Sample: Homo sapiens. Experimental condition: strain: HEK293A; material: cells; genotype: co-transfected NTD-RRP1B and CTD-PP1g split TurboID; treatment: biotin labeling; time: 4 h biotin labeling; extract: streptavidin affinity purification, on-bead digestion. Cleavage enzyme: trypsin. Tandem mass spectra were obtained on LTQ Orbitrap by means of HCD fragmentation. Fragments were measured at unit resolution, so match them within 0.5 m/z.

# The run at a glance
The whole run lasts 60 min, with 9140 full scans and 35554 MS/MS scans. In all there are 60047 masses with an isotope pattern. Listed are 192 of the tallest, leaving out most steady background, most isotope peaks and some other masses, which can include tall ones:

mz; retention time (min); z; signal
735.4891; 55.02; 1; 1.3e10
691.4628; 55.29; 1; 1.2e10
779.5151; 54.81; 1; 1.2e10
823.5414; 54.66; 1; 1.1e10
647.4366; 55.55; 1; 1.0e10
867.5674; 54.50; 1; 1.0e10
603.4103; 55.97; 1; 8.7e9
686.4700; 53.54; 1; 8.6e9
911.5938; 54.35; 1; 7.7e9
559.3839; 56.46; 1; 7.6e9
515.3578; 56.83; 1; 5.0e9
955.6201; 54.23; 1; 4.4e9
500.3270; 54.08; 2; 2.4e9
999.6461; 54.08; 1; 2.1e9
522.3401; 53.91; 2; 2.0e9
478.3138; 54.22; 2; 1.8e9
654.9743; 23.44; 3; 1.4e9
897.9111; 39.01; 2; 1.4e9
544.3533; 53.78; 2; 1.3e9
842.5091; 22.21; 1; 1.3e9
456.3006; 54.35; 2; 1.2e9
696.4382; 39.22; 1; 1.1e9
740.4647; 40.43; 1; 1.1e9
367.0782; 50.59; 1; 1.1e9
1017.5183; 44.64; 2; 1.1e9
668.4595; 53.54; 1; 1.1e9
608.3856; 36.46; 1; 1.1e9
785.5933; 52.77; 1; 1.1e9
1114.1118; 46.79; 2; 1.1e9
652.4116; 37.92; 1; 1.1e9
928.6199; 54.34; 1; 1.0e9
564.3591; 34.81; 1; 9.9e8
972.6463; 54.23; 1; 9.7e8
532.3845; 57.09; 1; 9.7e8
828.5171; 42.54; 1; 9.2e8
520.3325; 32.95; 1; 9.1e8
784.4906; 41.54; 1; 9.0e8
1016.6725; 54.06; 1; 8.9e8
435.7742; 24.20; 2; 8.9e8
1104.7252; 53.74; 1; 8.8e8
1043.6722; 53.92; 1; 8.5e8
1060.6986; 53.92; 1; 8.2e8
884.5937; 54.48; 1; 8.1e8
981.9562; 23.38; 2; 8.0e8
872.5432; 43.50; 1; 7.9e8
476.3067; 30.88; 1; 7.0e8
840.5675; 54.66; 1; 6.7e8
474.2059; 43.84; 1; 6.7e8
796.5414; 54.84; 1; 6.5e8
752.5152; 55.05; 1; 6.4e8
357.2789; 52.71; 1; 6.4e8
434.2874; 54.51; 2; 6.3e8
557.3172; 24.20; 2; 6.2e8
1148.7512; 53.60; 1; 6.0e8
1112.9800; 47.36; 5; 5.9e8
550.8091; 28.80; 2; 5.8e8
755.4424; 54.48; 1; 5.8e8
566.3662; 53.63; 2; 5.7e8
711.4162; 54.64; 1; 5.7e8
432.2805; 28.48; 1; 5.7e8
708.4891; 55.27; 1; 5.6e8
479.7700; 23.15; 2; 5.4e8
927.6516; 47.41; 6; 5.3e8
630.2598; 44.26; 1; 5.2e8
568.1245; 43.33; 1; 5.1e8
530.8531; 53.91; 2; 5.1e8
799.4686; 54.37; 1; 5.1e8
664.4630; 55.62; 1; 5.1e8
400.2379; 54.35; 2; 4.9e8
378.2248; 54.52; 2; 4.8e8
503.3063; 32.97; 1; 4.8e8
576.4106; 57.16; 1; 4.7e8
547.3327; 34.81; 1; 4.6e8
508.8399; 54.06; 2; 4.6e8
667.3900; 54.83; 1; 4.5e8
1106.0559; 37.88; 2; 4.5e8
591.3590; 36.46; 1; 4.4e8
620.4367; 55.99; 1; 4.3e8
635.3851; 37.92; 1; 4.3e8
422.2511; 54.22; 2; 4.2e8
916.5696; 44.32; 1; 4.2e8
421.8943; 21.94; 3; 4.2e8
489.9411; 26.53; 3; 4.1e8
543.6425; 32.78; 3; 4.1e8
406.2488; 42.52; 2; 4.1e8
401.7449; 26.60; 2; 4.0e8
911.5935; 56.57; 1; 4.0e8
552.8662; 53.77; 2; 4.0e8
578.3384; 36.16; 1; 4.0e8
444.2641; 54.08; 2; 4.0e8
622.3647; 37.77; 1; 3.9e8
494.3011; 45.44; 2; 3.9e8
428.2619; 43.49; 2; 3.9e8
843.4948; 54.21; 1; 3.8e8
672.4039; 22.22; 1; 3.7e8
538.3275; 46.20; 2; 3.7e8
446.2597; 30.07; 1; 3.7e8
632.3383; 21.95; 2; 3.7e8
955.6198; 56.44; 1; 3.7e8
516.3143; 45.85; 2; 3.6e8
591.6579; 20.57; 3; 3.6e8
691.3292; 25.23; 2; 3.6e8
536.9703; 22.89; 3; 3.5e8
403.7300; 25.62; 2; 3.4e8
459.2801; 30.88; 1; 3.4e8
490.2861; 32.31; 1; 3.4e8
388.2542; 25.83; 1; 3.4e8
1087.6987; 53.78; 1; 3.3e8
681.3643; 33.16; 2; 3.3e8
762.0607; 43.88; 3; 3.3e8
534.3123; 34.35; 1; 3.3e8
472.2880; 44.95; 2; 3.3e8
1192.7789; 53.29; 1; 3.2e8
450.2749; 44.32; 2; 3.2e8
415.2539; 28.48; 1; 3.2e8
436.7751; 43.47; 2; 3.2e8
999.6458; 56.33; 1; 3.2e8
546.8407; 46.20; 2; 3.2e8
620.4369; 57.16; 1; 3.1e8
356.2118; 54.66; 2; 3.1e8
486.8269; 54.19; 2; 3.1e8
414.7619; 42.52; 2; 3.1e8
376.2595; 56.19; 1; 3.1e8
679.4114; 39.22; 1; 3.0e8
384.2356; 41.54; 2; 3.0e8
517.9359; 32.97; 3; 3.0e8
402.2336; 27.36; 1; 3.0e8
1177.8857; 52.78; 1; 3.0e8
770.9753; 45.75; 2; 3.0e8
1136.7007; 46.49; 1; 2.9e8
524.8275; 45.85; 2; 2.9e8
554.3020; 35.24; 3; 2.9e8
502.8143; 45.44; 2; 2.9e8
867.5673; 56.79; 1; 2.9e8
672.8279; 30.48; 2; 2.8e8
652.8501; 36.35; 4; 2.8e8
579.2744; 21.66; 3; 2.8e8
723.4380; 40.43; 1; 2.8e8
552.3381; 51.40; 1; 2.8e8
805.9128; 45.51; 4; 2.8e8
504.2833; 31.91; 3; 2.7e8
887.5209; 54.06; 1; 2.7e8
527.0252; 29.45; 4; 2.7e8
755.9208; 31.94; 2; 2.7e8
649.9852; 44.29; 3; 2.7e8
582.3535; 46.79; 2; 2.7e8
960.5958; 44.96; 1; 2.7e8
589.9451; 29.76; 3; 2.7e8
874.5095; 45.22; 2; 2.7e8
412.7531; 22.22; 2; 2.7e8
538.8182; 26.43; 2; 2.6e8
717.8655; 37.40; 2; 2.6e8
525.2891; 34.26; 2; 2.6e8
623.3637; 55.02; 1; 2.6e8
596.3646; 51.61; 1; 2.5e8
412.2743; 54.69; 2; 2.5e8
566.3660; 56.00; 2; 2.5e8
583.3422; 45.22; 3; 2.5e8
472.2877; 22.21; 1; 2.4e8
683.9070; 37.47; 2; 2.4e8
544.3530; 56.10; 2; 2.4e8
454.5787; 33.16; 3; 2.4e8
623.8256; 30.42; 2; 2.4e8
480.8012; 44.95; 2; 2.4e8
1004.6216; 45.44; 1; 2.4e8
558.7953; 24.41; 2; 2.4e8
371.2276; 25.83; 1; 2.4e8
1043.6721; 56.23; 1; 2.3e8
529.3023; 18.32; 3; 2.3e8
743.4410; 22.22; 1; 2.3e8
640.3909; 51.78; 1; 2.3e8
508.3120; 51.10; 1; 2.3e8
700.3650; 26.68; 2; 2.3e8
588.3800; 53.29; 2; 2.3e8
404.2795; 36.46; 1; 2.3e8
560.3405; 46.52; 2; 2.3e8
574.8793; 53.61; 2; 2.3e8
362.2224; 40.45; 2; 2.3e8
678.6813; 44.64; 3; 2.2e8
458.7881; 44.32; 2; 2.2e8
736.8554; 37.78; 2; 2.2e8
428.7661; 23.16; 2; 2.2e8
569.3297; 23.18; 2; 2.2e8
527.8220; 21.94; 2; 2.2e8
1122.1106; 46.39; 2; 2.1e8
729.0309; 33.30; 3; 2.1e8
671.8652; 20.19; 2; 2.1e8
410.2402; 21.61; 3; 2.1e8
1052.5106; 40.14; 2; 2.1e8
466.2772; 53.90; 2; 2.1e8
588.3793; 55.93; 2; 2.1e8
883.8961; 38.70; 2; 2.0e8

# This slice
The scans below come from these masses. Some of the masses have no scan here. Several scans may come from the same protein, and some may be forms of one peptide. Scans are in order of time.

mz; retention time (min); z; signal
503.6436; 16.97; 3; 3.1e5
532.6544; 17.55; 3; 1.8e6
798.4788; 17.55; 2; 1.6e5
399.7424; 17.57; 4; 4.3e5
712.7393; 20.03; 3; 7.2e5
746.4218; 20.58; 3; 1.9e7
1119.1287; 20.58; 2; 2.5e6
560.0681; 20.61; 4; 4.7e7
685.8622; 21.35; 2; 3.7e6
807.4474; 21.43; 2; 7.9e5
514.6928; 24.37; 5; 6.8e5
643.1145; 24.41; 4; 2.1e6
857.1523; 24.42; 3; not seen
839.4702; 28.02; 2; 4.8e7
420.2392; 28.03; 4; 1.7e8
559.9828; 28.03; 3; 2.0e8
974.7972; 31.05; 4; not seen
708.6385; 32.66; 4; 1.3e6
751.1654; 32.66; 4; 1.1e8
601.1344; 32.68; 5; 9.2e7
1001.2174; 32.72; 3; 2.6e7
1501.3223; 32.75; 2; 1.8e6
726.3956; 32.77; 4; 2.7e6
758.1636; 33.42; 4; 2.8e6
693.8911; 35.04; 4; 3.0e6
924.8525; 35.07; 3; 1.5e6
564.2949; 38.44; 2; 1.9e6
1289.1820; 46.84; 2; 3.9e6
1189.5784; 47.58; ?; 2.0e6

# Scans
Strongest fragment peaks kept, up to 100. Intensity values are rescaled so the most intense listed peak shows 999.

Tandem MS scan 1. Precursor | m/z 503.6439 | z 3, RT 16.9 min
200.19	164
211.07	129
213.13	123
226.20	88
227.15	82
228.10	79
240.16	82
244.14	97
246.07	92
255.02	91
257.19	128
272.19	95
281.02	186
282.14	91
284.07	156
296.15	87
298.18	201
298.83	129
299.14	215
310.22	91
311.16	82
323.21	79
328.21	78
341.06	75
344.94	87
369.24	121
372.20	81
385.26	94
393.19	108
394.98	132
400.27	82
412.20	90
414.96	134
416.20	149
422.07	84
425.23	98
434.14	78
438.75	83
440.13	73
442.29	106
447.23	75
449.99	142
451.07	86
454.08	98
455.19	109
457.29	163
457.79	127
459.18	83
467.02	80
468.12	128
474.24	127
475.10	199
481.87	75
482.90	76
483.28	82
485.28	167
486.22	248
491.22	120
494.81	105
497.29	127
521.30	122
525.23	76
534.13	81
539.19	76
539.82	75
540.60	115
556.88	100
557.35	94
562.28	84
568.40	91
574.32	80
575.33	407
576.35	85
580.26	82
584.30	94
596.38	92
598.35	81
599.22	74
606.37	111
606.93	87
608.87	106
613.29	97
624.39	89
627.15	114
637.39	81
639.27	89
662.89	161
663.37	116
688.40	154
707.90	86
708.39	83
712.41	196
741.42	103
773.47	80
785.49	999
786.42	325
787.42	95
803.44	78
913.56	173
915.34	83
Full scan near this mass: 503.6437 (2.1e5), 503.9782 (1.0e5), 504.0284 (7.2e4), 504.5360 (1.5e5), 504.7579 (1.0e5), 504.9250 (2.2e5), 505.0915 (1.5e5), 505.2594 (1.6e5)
Matches:
1. SPLVAKKPLTTTPR (prob. 0.99)
Source protein: Ribosomal RNA processing protein 1 homolog B (RRP1B, Q14684)
Fragment matches:
- y7, 785.49
- y5, 575.33
- y7 isotope, 786.42
- b3, 298.18
- y8, 913.56
- y8 2+ or y4-NH3, 457.29
- y12 2+, 662.89
- y6, 688.40
- y4, 474.24
- y9 2+, 521.30
- y11 2+, 606.37
- y7 2+, 393.19
- y10 2+, 556.88
- y2, 272.19
- b6, 596.38
- y5 isotope, 576.35
- b8-H2O, 803.44

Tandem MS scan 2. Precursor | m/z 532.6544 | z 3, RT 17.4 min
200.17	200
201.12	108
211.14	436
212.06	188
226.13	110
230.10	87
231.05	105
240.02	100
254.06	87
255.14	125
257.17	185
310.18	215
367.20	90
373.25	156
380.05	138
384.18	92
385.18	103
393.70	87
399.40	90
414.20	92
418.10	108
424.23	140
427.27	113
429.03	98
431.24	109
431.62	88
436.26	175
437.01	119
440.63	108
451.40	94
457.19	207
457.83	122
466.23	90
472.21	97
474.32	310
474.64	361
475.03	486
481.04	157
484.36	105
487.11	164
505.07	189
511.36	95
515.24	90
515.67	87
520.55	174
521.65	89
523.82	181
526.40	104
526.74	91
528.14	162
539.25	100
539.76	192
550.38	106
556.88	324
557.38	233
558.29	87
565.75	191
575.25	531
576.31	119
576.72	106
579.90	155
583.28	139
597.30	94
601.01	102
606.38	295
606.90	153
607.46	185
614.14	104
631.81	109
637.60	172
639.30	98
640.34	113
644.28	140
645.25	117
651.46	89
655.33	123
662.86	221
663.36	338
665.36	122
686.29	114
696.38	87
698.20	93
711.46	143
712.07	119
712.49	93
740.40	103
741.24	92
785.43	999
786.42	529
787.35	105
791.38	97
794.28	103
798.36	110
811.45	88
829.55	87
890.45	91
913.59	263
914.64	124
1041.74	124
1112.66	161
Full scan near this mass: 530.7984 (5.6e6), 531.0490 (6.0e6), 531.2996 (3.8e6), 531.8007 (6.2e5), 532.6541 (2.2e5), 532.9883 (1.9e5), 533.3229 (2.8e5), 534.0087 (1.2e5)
Compared with scan 1, this peptide measures about 87.03 Da heavier. Shared peaks include that scan's y4, y5, y7, y8, y10 2+ and y11 2+. Shifted by that mass: scan 1's b3 to 385.18 (b4 here).
Matches:
1. SSPLVAKKPLTTTPR (prob. 0.99)
Source protein: Ribosomal RNA processing protein 1 homolog B (RRP1B, Q14684)
Fragment matches:
- y7, 785.43
- y5, 575.25
- y7 isotope, 786.42
- y13 3+ or b14 3+, 475.03
- y10 2+, 556.88
- y4, 474.32
- y11 2+, 606.38
- y8, 913.59
- y12 2+ or b13 2+, 662.86
- y10, 1112.66
- y3, 373.25
- b14 2+ or y13 2+, 711.46
- y9, 1041.74
- y8 isotope, 914.64
- y5 isotope, 576.31
- b5, 484.36
- b4, 385.18
- b10 2+, 511.36
- b4-H2O, 367.20
- b8, 811.45

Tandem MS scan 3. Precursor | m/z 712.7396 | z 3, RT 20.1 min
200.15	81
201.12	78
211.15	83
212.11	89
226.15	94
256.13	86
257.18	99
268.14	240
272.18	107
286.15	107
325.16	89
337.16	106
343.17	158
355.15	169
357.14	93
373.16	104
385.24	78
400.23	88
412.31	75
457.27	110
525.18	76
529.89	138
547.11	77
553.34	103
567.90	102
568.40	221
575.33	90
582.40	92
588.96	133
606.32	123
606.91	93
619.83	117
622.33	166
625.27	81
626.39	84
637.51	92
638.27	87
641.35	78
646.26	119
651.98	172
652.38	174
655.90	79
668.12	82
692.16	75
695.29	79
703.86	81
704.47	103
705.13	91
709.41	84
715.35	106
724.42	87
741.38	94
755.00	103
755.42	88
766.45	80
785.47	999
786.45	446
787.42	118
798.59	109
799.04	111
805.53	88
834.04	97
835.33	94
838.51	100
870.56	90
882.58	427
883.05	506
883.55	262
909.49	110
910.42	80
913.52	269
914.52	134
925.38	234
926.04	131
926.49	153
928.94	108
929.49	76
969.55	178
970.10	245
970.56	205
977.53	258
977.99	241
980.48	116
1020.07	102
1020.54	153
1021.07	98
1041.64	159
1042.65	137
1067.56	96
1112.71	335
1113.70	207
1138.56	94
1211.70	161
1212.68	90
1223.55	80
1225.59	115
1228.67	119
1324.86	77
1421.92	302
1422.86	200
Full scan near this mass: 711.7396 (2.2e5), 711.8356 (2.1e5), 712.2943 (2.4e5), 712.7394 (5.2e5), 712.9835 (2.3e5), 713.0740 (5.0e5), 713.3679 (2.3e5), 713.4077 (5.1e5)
Against scan 2, this peptide measures about 540.26 Da heavier. The peaks in common include that scan's y5, y7, y8, y9, y10 and y11 2+. Shifted by that mass: scan 2's b4 to 925.38 (b10 here).
Matches:
1. PTSSPASSPLVAKKPLTTTPR (prob. 0.99)
Source protein: Ribosomal RNA processing protein 1 homolog B (RRP1B, Q14684)
Fragment matches:
- y7, 785.47
- y7 isotope, 786.45
- y17 2+ or b18 2+, 882.58
- y10, 1112.71
- y13, 1421.92
- y8, 913.52
- b3-H2O, 268.14
- b10, 925.38
- y10 isotope, 1113.70
- y13 isotope, 1422.86
- y19 2+, 969.55
- b4-H2O or y3-H2O, 355.15
- y11, 1211.70
- y9, 1041.64
- y20 2+, 1020.54
- y8 isotope, 914.52
- y17 3+ or b18 3+, 588.96
- y18 2+, 926.04
- y11 2+, 606.32
- y4-NH3 or y8 2+, 457.27
- y15 2+, 798.59
- y2, 272.18
- b3, 286.15
- b8, 715.35
- b4 or y3, 373.16
- y14 2+, 755.00
- y16 2+, 834.04
- y11 isotope, 1212.68
- y5, 575.33
- y12, 1324.86

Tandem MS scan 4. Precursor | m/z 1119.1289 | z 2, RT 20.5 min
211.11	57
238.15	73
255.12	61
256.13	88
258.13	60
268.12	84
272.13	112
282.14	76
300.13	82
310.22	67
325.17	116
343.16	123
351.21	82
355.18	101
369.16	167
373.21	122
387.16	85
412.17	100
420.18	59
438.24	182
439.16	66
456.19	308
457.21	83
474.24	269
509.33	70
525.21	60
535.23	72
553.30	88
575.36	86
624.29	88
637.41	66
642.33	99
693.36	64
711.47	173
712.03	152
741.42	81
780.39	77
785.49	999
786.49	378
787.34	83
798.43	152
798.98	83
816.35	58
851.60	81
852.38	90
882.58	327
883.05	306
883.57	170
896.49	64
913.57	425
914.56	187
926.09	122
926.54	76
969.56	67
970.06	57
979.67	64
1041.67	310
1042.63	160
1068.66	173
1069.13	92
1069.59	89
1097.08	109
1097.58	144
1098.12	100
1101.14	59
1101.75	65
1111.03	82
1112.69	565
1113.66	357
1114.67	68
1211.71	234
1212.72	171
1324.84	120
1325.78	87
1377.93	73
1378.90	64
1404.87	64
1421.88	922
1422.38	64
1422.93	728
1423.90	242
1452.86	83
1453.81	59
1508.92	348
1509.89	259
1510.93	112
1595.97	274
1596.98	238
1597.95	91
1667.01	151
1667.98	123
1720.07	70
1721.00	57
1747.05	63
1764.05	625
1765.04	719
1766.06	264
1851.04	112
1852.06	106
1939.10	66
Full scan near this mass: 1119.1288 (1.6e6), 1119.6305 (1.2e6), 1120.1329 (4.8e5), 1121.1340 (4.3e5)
Relative to scan 3, this peptide measures about 101.05 Da heavier. The peaks in common include scan 3's y8, y9, y10, y11, y12, y13, y18 2+ and y19 2+. Shifted by that mass: scan 3's b3 to 387.16 (b4 here), b8 to 816.35 (b9 here), y2 to 373.21 (y3 here).
Matches:
1. TPTSSPASSPLVAKKPLTTTPR (prob. 0.99)
Source protein: Ribosomal RNA processing protein 1 homolog B (RRP1B, Q14684)
Fragment matches:
- y7, 785.49
- y13, 1421.88
- y17 isotope, 1765.04
- y17, 1764.05
- y10, 1112.69
- y8, 913.57
- y7 isotope, 786.49
- y10 isotope, 1113.66
- y14, 1508.92
- y17 2+ or b18 2+, 882.58
- y9, 1041.67
- b5-H2O, 456.19
- y15, 1595.97
- b5 or y4, 474.24
- y14 isotope, 1509.89
- y15 isotope, 1596.98
- y11, 1211.71
- y8 isotope, 914.56
- y21 2+, 1068.66
- y13 2+ or b8-H2O, 711.47
- y11 isotope, 1212.72
- b4-H2O, 369.16
- y9 isotope, 1042.63
- b9-H2O, 798.43
- y16, 1667.01
- a12, 1097.58
- y16 isotope, 1667.98
- y18 2+, 926.09
- y3, 373.21
- y12, 1324.84
- y18, 1851.04
- a3 or y2, 272.13
- y18 isotope, 1852.06
- y3-H2O, 355.18
- b7, 642.33
- b6-H2O, 553.30
- b7-H2O, 624.29
- y12 isotope, 1325.78
- y5, 575.36
- b4, 387.16
- b15, 1452.86
- b3, 300.13
- b3-H2O, 282.14
- y19 2+, 969.56
- y13-NH3, 1404.87
- y8-NH3, 896.49
- y2-NH3, 255.12
- b15 isotope, 1453.81
- b9, 816.35

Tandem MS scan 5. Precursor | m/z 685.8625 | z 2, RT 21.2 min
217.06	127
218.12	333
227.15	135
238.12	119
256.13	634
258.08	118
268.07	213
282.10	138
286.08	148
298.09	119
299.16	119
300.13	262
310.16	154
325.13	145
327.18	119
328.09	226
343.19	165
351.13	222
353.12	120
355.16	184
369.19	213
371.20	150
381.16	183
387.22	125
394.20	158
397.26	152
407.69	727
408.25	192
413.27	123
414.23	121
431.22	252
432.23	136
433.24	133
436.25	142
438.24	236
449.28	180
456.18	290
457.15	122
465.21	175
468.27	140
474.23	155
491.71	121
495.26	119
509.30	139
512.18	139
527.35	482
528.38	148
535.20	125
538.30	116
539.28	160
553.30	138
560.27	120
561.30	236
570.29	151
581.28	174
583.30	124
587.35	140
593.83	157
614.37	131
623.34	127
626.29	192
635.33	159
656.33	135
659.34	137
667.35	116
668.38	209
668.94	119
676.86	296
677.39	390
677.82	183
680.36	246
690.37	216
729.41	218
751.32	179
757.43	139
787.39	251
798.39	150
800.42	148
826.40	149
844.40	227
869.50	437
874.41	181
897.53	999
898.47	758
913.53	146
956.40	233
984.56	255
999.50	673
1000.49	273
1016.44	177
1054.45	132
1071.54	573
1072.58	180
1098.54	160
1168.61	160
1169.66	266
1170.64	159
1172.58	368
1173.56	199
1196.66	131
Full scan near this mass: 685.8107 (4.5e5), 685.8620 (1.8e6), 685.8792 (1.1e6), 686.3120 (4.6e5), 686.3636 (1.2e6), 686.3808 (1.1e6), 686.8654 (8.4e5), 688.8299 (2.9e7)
Matches: no reliable match

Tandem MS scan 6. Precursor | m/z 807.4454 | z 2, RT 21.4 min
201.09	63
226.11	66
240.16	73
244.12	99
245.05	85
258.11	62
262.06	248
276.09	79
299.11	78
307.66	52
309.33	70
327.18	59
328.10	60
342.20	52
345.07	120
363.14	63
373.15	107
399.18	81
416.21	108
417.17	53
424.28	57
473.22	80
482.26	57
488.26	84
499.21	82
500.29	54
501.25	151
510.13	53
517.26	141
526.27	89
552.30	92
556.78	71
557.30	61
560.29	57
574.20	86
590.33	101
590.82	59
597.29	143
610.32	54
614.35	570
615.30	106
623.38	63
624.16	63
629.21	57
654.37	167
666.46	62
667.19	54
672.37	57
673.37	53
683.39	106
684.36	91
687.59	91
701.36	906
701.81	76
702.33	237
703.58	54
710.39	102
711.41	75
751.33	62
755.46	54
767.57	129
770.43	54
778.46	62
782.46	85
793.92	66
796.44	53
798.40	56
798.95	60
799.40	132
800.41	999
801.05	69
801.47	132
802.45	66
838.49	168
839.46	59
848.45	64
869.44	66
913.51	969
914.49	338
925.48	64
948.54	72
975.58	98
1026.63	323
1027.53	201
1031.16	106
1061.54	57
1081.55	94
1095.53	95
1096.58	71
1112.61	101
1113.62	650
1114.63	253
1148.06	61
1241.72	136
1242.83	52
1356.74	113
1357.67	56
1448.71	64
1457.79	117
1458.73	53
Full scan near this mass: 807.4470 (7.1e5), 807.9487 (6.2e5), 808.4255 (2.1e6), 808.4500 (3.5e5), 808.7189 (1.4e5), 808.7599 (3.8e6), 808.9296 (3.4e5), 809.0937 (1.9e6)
Matches:
1. (fo)-KTDKSILVSPTGPSR (prob. 0.80)
2. anything else (prob. 0.20)
Source protein: Ribosomal RNA processing protein 1 homolog B (RRP1B, Q14684), if the peptide is right
Fragment matches:
- y8, 800.41
- y9, 913.51
- y7 or b6, 701.36
- y11, 1113.62
- y6, 614.35
- y9 isotope, 914.49
- y10, 1026.63
- y11 isotope, 1114.63
- y2, 262.06
- y10 isotope, 1027.53
- b4, 501.25
- y6-NH3, 597.29
- y5, 517.26
- y12, 1241.72
- a3, 345.07
- y14, 1457.79
- y13, 1356.74
- y4, 416.21
- b3, 373.15
- y6 isotope, 615.30
- b6-H2O, 683.39
- y2-H2O, 244.12
- y11-H2O, 1095.53
- y8-H2O, 782.46
- y5-H2O, 499.21
- y4-NH3, 399.18
- a4, 473.22
- b2-H2O, 240.16
- b2, 258.11
- y11 2+, 557.30
- a5, 560.29
- p-H2O 2+, 798.40
- y13 isotope, 1357.67
- b7-H2O, 796.44
- y14 isotope, 1458.73
- y12 isotope, 1242.83

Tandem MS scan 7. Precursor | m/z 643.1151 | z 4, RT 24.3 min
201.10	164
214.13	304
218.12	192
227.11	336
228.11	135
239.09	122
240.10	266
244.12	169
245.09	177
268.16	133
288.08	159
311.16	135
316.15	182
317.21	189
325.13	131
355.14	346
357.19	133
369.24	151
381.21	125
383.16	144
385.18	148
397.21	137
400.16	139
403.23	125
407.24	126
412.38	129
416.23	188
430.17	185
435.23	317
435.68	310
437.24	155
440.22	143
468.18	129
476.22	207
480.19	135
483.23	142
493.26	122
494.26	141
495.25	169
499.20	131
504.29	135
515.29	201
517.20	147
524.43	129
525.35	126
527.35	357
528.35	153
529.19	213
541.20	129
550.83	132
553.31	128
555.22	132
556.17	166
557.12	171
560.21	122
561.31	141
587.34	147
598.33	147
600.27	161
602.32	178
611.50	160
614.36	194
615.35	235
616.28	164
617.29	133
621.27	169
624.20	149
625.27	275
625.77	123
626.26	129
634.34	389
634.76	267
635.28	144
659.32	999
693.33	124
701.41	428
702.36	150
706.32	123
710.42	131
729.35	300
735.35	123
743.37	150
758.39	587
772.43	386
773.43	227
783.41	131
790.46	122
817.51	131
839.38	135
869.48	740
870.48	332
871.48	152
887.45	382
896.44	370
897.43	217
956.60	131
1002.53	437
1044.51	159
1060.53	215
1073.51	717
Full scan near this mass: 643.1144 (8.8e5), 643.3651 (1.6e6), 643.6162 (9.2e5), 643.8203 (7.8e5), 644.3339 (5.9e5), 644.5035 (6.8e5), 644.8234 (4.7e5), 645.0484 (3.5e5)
Matches:
1. PEQKPLHGVLKTPTSSPASSPLVAK (prob. 0.99)
Source protein: Ribosomal RNA processing protein 1 homolog B (RRP1B, Q14684)
Fragment matches:
- y9, 869.48
- y7, 701.41
- y8, 772.43
- b8, 887.45
- y5, 527.35
- b3, 355.14
- b2, 227.11
- y8 isotope, 773.43
- y6, 614.36
- y2, 218.12
- y3, 317.21
- y2-NH3, 201.10
- y5 isotope, 528.35
- y7 isotope, 702.36
- b4, 483.23
- y10, 956.60
- b6, 693.33

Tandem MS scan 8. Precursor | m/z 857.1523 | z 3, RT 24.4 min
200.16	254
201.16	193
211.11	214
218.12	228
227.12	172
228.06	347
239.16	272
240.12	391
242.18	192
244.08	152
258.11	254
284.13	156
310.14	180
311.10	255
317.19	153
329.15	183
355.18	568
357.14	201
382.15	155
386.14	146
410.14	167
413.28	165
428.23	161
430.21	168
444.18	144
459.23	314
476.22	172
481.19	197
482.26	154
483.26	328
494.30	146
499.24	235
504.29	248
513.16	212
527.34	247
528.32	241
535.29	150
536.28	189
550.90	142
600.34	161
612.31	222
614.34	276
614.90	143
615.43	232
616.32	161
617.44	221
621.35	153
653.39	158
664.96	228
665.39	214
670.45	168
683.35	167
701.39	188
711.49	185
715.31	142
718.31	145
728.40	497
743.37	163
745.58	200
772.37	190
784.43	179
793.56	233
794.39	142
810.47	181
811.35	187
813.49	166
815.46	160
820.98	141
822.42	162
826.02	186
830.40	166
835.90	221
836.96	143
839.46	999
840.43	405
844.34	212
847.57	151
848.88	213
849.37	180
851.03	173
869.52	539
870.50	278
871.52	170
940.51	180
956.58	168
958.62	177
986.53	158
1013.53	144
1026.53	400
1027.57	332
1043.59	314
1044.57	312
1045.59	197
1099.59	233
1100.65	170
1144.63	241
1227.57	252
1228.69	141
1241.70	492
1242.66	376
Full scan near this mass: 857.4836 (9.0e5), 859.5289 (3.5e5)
Same neutral mass as scan 7, at another charge and at about the same time. Shared peaks include that scan's b4, y2, y3, y5, y7, y8, y9 and y10.
Matches:
1. PEQKPLHGVLKTPTSSPASSPLVAK (prob. 0.99)
Source protein: Ribosomal RNA processing protein 1 homolog B (RRP1B, Q14684)
Fragment matches:
- b3, 355.18
- y9, 869.52
- y13, 1241.70
- y11-NH3, 1026.53
- y13 isotope, 1242.66
- y11-NH3 isotope, 1027.57
- b4, 483.26
- y11, 1043.59
- y6 or b11 2+, 614.34
- y2-H2O, 200.16
- y5, 527.34
- y12, 1144.63
- b10, 1099.59
- y2, 218.12
- b12 2+, 664.96
- b4 2+, 242.18
- y8, 772.37
- y7, 701.39
- b16 2+, 851.03
- b2, 227.12
- b10 isotope, 1100.65
- y10, 956.58
- b7, 830.40
- y4-NH3, 413.28
- b9, 986.53
- y13 2+, 621.35
- y3, 317.19

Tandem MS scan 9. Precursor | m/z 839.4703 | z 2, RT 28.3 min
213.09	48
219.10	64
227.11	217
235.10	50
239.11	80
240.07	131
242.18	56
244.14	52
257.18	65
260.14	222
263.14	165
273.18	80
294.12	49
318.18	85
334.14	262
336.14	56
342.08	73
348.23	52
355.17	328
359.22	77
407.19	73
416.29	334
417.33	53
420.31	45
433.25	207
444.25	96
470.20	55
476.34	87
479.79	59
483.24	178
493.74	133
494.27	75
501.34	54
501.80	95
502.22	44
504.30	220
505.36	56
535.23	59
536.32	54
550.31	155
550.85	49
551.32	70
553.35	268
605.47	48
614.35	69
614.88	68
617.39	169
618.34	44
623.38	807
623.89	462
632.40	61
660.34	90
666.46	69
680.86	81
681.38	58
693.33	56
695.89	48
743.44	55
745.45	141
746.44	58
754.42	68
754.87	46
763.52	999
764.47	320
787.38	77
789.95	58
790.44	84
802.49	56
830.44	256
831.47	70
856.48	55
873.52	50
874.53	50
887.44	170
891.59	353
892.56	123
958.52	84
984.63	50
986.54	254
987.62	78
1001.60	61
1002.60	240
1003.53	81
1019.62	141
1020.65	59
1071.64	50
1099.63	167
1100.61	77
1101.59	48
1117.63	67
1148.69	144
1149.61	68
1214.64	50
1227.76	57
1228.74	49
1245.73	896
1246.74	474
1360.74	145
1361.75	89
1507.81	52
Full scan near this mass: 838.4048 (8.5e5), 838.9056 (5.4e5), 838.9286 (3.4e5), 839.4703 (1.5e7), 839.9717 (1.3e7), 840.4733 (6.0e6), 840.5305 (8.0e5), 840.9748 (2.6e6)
Matches:
1. VAFDPEQKPLHGVLK (prob. 0.99)
Source protein: Ribosomal RNA processing protein 1 homolog B (RRP1B, Q14684)
Fragment matches:
- y7, 763.52
- y11, 1245.73
- y11 2+, 623.38
- y11 isotope, 1246.74
- y8, 891.59
- y4, 416.29
- y7 isotope, 764.47
- y5, 553.35
- p-H2O 2+, 830.44
- y9-NH3, 1002.60
- y2, 260.14
- b4, 433.25
- a8, 887.44
- y12, 1360.74
- y10, 1148.69
- y7-H2O or y13-H2O 2+, 745.45
- y9, 1019.62
- y8 isotope, 892.56
- b12 2+, 660.34
- y12 isotope, 1361.75
- b3, 318.18
- y12 2+, 680.86
- y9-NH3 isotope, 1003.53
- y3, 359.22
- b7, 787.38
- y6, 666.46
- y13 2+, 754.42
- y10 isotope, 1149.61
- y9-H2O, 1001.60
- y9 isotope, 1020.65
- y14 2+, 789.95
- y11-H2O, 1227.76
- y2-H2O, 242.18
- y4 isotope, 417.33
- y13, 1507.81
- y8-H2O, 873.52

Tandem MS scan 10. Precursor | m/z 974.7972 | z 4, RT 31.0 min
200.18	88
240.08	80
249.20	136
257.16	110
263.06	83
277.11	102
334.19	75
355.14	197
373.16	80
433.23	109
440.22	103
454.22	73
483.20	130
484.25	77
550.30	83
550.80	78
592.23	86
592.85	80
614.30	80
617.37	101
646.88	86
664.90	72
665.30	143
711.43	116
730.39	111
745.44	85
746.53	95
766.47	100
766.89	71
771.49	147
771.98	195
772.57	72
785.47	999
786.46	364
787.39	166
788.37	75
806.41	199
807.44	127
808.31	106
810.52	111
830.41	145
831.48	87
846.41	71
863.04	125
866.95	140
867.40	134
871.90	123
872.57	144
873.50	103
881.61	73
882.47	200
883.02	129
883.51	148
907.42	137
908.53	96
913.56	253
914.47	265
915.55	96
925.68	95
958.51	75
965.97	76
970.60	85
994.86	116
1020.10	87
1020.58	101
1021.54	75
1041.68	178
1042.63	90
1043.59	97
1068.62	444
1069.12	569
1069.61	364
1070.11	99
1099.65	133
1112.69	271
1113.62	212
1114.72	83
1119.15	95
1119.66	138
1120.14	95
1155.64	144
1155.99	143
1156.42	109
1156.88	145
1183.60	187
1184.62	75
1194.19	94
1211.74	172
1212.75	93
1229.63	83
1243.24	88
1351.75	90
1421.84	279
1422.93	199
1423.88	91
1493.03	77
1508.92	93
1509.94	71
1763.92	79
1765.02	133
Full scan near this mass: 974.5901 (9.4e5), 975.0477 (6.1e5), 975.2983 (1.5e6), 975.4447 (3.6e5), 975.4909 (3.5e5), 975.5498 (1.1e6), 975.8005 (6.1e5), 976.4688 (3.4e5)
Against scan 4, this peptide measures about 1658.92 Da heavier. Shared peaks include scan 4's y8, y9, y10, y11, y13, y14, y17 and y21 2+.
Matches:
1. VAFDPEQKPLHGVLKTPTSSPASSPLVAKKPLTTTPR (prob. 0.99)
Source protein: Ribosomal RNA processing protein 1 homolog B (RRP1B, Q14684)
Fragment matches:
- y7, 785.47
- y21 2+, 1068.62
- y7 isotope, 786.46
- y13, 1421.84
- y10, 1112.69
- y8, 913.56
- y10 isotope, 1113.62
- y13 isotope, 1422.93
- y9, 1041.68
- y11, 1211.74
- b15 2+, 830.41
- y33 3+, 1155.64
- y13 2+, 711.43
- b4, 433.23
- b14 2+, 766.47
- y22 2+, 1119.15
- y14, 1508.92
- y11 isotope, 1212.75
- y9 isotope, 1042.63
- y20 2+, 1020.10
- p-H2O 4+, 970.60
- y3, 373.16
- y17, 1763.92
- y14 isotope, 1509.94

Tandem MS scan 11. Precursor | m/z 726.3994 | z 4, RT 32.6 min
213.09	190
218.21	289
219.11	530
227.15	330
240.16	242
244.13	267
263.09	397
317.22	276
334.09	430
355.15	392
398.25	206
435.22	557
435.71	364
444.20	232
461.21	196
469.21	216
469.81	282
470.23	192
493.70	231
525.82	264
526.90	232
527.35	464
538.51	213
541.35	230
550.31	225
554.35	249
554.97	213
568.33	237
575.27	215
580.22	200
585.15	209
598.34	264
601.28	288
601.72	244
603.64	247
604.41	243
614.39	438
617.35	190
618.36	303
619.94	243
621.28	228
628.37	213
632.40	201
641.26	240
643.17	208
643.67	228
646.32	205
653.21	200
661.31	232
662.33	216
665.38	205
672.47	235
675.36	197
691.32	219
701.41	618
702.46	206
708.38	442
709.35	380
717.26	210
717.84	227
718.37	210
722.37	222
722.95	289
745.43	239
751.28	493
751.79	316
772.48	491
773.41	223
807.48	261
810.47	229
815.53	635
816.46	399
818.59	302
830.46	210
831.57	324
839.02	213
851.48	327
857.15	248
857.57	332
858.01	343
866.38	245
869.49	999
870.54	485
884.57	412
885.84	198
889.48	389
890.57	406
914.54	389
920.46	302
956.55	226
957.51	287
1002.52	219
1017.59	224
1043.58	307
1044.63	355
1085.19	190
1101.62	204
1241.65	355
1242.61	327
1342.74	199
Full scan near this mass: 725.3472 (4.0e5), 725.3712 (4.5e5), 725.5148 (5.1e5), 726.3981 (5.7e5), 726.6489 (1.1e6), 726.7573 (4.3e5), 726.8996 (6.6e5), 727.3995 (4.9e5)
Relative to scan 8, this peptide measures about 333.13 Da heavier. The peaks in common include scan 8's y3, y5, y7, y8, y9, y10, y11 and y13. Shifted by that mass, divided by the ion's charge: that scan's b12 2+ to 831.57 (b15 2+ here), b16 2+ to 1017.59 (b19 2+ here).
Matches:
1. AFDPEQKPLHGVLKTPTSSPASSPLVAK (prob. 0.99)
Source protein: Ribosomal RNA processing protein 1 homolog B (RRP1B, Q14684)
Fragment matches:
- y9, 869.49
- y7, 701.41
- y9 2+, 435.22
- b2, 219.11
- y8, 772.48
- y5, 527.35
- y6, 614.39
- b3, 334.09
- y13, 1241.65
- y13 isotope, 1242.61
- b15 2+, 831.57
- y11, 1043.58
- y2, 218.21
- y3, 317.22
- y10, 956.55
- b19 2+, 1017.59
- y8 isotope, 773.41
- y7 isotope, 702.46
- b21 2+, 1101.62
- y14 or y26 2+, 1342.74

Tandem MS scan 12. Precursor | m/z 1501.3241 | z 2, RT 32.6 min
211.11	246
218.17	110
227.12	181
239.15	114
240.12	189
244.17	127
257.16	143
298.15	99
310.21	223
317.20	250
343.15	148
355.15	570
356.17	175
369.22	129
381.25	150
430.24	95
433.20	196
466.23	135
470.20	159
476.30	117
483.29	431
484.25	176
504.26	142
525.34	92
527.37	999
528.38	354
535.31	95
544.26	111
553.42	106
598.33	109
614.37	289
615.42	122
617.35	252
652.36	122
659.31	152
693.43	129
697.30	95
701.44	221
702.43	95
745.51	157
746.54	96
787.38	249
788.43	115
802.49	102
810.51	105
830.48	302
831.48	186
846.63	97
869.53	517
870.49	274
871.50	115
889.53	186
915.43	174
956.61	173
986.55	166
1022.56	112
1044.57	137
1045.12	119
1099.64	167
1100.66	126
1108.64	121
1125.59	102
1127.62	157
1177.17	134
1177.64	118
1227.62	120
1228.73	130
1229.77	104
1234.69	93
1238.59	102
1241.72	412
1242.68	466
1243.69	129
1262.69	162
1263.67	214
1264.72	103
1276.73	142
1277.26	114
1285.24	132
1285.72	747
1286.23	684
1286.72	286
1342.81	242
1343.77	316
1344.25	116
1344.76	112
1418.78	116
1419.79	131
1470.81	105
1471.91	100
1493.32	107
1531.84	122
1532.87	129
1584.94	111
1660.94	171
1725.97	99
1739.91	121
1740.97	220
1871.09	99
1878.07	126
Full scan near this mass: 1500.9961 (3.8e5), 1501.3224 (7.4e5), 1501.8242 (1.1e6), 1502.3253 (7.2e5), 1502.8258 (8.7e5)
Relative to scan 11, this peptide measures about 99.07 Da heavier. Recurring here: that scan's y2, y3, y5, y6, y7, y9, y10 and y13. Moved by the same mass: that scan's b3 to 433.20 (b4 here).
Matches:
1. VAFDPEQKPLHGVLKTPTSSPASSPLVAK (prob. 0.99)
Source protein: Ribosomal RNA processing protein 1 homolog B (RRP1B, Q14684)
Fragment matches:
- y5, 527.37
- y9, 869.53
- y13, 1241.72
- y5 isotope, 528.38
- b15 2+, 830.48
- y6, 614.37
- y9 isotope, 870.49
- y3, 317.20
- b7, 787.38
- y14 or y26 2+, 1342.81
- y7, 701.44
- b4, 433.20
- b8, 915.43
- y10, 956.61
- b11, 1262.69
- y12-NH3, 1127.62
- b6, 659.31
- y25 2+, 1285.24
- b14 isotope, 1532.87
- b14, 1531.84
- y6 isotope, 615.42
- b10-NH3 or y22 2+, 1108.64
- y18, 1739.91
- b13, 1418.78
- b7 isotope, 788.43
- y2, 218.17
- y15, 1470.81
- b10, 1125.59
- y15 isotope, 1471.91
- y7 isotope, 702.43
- y4, 430.24
- a11, 1234.69

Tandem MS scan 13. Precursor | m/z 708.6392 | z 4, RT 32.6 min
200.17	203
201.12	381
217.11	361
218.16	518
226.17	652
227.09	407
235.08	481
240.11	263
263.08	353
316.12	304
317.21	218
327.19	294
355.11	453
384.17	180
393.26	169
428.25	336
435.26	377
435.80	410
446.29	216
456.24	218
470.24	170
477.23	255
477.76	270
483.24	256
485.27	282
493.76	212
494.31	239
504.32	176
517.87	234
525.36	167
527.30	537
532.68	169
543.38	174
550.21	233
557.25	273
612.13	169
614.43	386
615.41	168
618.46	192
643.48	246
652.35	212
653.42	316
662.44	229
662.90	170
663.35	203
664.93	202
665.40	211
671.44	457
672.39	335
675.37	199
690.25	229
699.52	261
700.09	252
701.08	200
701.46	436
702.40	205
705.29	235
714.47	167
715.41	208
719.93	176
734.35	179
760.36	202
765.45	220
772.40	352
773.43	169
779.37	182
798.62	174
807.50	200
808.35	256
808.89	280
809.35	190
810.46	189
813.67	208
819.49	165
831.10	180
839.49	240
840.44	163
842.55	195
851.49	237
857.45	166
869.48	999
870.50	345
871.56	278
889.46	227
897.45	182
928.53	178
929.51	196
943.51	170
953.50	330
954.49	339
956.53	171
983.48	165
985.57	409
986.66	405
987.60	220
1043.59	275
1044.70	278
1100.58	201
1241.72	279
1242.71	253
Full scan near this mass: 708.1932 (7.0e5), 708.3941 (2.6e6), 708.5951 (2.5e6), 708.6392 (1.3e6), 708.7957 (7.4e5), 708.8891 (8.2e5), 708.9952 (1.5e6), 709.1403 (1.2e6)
Against scan 11, this peptide measures about 71.04 Da lighter. Recurring here: that scan's y6, y7, y8, y9, y9 2+, y10, y11 and y13. Moved by the same mass: that scan's b3 to 263.08 (b2 here).
Matches:
1. FDPEQKPLHGVLKTPTSSPASSPLVAK (prob. 0.99)
Source protein: Ribosomal RNA processing protein 1 homolog B (RRP1B, Q14684)
Fragment matches:
- y9, 869.48
- y5, 527.30
- y2, 218.16
- a2, 235.08
- y7, 701.46
- y6, 614.43
- y2-NH3, 201.12
- y9 2+, 435.26
- b2, 263.08
- y8, 772.40
- y13, 1241.72
- y11, 1043.59
- y13 isotope, 1242.71
- y3, 317.21
- y7 isotope, 702.40
- y2-H2O, 200.17
- y10, 956.53
- y8 isotope, 773.43
- y6 isotope, 615.41

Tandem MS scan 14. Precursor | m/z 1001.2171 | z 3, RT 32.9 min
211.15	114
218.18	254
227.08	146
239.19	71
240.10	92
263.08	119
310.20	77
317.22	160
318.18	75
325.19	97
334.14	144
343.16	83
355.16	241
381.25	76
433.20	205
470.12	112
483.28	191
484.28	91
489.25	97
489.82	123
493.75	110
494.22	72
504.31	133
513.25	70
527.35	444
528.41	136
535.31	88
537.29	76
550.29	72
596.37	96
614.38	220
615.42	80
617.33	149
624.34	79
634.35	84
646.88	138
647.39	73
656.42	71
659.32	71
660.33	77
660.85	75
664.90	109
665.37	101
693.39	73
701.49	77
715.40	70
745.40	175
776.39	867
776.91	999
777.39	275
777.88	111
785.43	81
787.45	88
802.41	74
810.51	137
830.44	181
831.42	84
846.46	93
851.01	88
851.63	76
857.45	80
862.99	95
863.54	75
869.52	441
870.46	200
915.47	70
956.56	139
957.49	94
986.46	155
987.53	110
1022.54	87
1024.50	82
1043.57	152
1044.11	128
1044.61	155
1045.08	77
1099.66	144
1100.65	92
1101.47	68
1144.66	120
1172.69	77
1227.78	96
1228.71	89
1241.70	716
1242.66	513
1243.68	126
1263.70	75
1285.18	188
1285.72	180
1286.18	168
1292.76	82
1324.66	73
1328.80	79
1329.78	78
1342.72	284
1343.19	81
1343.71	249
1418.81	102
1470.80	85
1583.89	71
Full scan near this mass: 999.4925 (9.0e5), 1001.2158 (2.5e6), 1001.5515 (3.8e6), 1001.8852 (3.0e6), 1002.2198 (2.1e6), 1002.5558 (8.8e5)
Same neutral mass as scan 12, in a different charge state and at about the same time. The peaks in common include scan 12's y5, y6, y7, y9, y10, y13, y15 and y25 2+.
Matches:
1. VAFDPEQKPLHGVLKTPTSSPASSPLVAK (prob. 0.99)
Source protein: Ribosomal RNA processing protein 1 homolog B (RRP1B, Q14684)
Fragment matches:
- y13, 1241.70
- y13 isotope, 1242.66
- y5, 527.35
- y9, 869.52
- y14 or y26 2+, 1342.72
- y2, 218.18
- y6, 614.38
- b4, 433.20
- y25 2+, 1285.18
- b15 2+, 830.44
- y3, 317.22
- y11, 1043.57
- y10, 956.56
- y5 isotope, 528.41
- y21 2+, 1044.11
- y12, 1144.66
- b13, 1418.81
- y6-H2O, 596.37
- y10 isotope, 957.49
- b7, 787.45
- y15, 1470.80
- y6 isotope, 615.42
- y7, 701.49
- b12 2+, 660.33
- b3, 318.18
- y14-H2O, 1324.66
- y16, 1583.89
- b6, 659.32
- b8, 915.47

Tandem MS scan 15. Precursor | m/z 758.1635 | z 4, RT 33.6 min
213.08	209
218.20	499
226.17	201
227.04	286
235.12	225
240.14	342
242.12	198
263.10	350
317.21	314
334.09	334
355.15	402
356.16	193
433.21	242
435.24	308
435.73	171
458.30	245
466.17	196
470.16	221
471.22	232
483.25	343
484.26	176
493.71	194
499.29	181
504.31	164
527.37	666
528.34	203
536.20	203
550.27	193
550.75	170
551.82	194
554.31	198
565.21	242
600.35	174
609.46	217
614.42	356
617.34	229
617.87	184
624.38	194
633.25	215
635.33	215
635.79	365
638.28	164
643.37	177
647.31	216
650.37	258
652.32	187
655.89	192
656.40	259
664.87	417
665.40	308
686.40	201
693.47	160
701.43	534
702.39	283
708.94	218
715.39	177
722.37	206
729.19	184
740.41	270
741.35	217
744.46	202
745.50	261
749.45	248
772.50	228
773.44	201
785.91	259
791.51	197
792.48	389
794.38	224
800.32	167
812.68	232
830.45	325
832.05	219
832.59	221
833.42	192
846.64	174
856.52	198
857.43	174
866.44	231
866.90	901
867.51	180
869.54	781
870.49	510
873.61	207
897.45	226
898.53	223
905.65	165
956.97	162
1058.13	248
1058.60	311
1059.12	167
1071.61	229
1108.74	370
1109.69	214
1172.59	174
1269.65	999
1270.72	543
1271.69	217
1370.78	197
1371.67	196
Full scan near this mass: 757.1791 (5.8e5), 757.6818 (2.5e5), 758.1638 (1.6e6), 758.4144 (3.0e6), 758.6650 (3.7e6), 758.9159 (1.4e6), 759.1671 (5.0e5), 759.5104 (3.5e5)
Matches:
1. VAFDPEQKPLHGVLKTPTS(fo)SPASSPLVAK (prob. 0.45)
2. VAFDPEQKPLHGVLKTPTSS(fo)PASSPLVAK (prob. 0.40)
3. anything else (prob. 0.15)
Source protein: Ribosomal RNA processing protein 1 homolog B (RRP1B, Q14684)
Fragment matches for the first candidate:
- y13, 1269.65
- y9, 869.54
- y5, 527.37
- y13 isotope, 1270.72
- y7, 701.43
- y9 isotope, 870.49
- y2, 218.20
- y19 3+ or y13 2+, 635.79
- y6, 614.42
- b15 2+, 830.45
- y3, 317.21
- y9 2+, 435.24
- y7 isotope, 702.39
- y21 2+, 1058.13
- b8 2+, 458.30
- b4, 433.21
- y11, 1071.61
- y8, 772.50
- b8-H2O, 897.45
- y5 isotope, 528.34
- y14, 1370.78
- y14 isotope, 1371.67
- y12, 1172.59

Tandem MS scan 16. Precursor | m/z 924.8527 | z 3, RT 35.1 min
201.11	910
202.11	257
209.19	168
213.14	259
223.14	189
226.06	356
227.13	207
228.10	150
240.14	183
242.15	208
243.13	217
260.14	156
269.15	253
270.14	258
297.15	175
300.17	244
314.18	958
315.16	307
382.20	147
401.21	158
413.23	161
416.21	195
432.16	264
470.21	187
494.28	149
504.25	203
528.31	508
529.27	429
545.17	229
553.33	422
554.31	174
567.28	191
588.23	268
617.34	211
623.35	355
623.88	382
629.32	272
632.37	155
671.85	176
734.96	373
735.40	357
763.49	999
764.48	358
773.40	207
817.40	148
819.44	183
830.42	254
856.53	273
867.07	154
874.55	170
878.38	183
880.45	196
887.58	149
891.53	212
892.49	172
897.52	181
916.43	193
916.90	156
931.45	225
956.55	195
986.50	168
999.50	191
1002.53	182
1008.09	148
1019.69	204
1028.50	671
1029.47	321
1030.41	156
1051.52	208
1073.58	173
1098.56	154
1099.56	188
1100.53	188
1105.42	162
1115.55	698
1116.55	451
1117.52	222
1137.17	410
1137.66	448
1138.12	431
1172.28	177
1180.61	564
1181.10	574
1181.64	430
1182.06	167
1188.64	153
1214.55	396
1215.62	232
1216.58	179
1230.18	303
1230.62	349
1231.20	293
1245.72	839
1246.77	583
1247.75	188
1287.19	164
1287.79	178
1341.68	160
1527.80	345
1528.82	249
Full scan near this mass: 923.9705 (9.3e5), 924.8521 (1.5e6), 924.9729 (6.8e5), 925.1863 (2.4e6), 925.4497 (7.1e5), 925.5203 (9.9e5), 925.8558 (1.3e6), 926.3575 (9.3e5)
Compared with scan 9, the neutral mass is about 1094.61 Da heavier. Shared peaks include that scan's y2, y4, y5, y7, y8, y9, y11 and y11 2+. Shifted by that mass: scan 9's b4 to 1527.80 (b15 here).
Matches:
1. SILVSPTGPSRVAFDPEQKPLHGVLK (prob. 0.90)
Source protein: Ribosomal RNA processing protein 1 homolog B (RRP1B, Q14684)
Fragment matches:
- y7, 763.49
- b3, 314.18
- b2, 201.11
- y11, 1245.72
- y11 isotope, 1246.77
- y22 2+, 1181.10
- y5, 553.33
- y21 2+, 1137.17
- y11 2+, 623.35
- y23 2+, 1230.62
- b15, 1527.80
- b15 isotope, 1528.82
- y2-NH3, 243.13
- y8, 891.53
- y2-H2O, 242.15
- y9, 1019.69
- y4, 416.21
- y5 isotope, 554.31
- y8-NH3, 874.55
- y24 2+, 1287.19
- b4, 413.23
- y2, 260.14
- y7 2+, 382.20

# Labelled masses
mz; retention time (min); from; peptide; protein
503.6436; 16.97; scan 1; SPLVAKKPLTTTPR; RRP1B
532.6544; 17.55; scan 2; SSPLVAKKPLTTTPR; RRP1B
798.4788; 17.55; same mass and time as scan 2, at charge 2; SSPLVAKKPLTTTPR; RRP1B
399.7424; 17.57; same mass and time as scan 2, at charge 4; SSPLVAKKPLTTTPR; RRP1B
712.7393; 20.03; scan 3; PTSSPASSPLVAKKPLTTTPR; RRP1B
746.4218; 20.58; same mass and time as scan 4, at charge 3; TPTSSPASSPLVAKKPLTTTPR; RRP1B
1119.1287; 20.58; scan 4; TPTSSPASSPLVAKKPLTTTPR; RRP1B
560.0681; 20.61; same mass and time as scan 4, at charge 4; TPTSSPASSPLVAKKPLTTTPR; RRP1B
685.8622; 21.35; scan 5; no label; -
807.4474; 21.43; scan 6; (fo)-KTDKSILVSPTGPSR (uncertain); RRP1B, if the peptide is right
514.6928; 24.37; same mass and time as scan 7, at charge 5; PEQKPLHGVLKTPTSSPASSPLVAK; RRP1B
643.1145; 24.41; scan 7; PEQKPLHGVLKTPTSSPASSPLVAK; RRP1B
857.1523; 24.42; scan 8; PEQKPLHGVLKTPTSSPASSPLVAK; RRP1B
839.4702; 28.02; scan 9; VAFDPEQKPLHGVLK; RRP1B
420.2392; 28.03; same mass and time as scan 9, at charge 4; VAFDPEQKPLHGVLK; RRP1B
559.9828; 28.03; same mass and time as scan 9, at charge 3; VAFDPEQKPLHGVLK; RRP1B
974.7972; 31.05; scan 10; VAFDPEQKPLHGVLKTPTSSPASSPLVAKKPLTTTPR; RRP1B
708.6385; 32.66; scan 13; FDPEQKPLHGVLKTPTSSPASSPLVAK; RRP1B
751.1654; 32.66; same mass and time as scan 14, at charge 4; VAFDPEQKPLHGVLKTPTSSPASSPLVAK; RRP1B
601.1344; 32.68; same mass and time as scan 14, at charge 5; VAFDPEQKPLHGVLKTPTSSPASSPLVAK; RRP1B
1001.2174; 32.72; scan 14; VAFDPEQKPLHGVLKTPTSSPASSPLVAK; RRP1B
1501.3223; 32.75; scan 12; VAFDPEQKPLHGVLKTPTSSPASSPLVAK; RRP1B
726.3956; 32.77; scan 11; AFDPEQKPLHGVLKTPTSSPASSPLVAK; RRP1B
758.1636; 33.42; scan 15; VAFDPEQKPLHGVLKTPTS(fo)SPASSPLVAK (site uncertain); RRP1B
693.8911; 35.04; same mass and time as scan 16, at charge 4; SILVSPTGPSRVAFDPEQKPLHGVLK; RRP1B
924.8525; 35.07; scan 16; SILVSPTGPSRVAFDPEQKPLHGVLK; RRP1B
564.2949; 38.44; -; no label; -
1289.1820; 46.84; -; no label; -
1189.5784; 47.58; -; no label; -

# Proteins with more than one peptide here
- Scans 1, 2, 3, 4, 7, 8, 9, 10, 11, 12, 13, 14, 15 and 16: 11 peptides of Ribosomal RNA processing protein 1 homolog B (RRP1B, Q14684). These scans cover residues 702-749 of its 758 residues. Scan 6 may belong here too.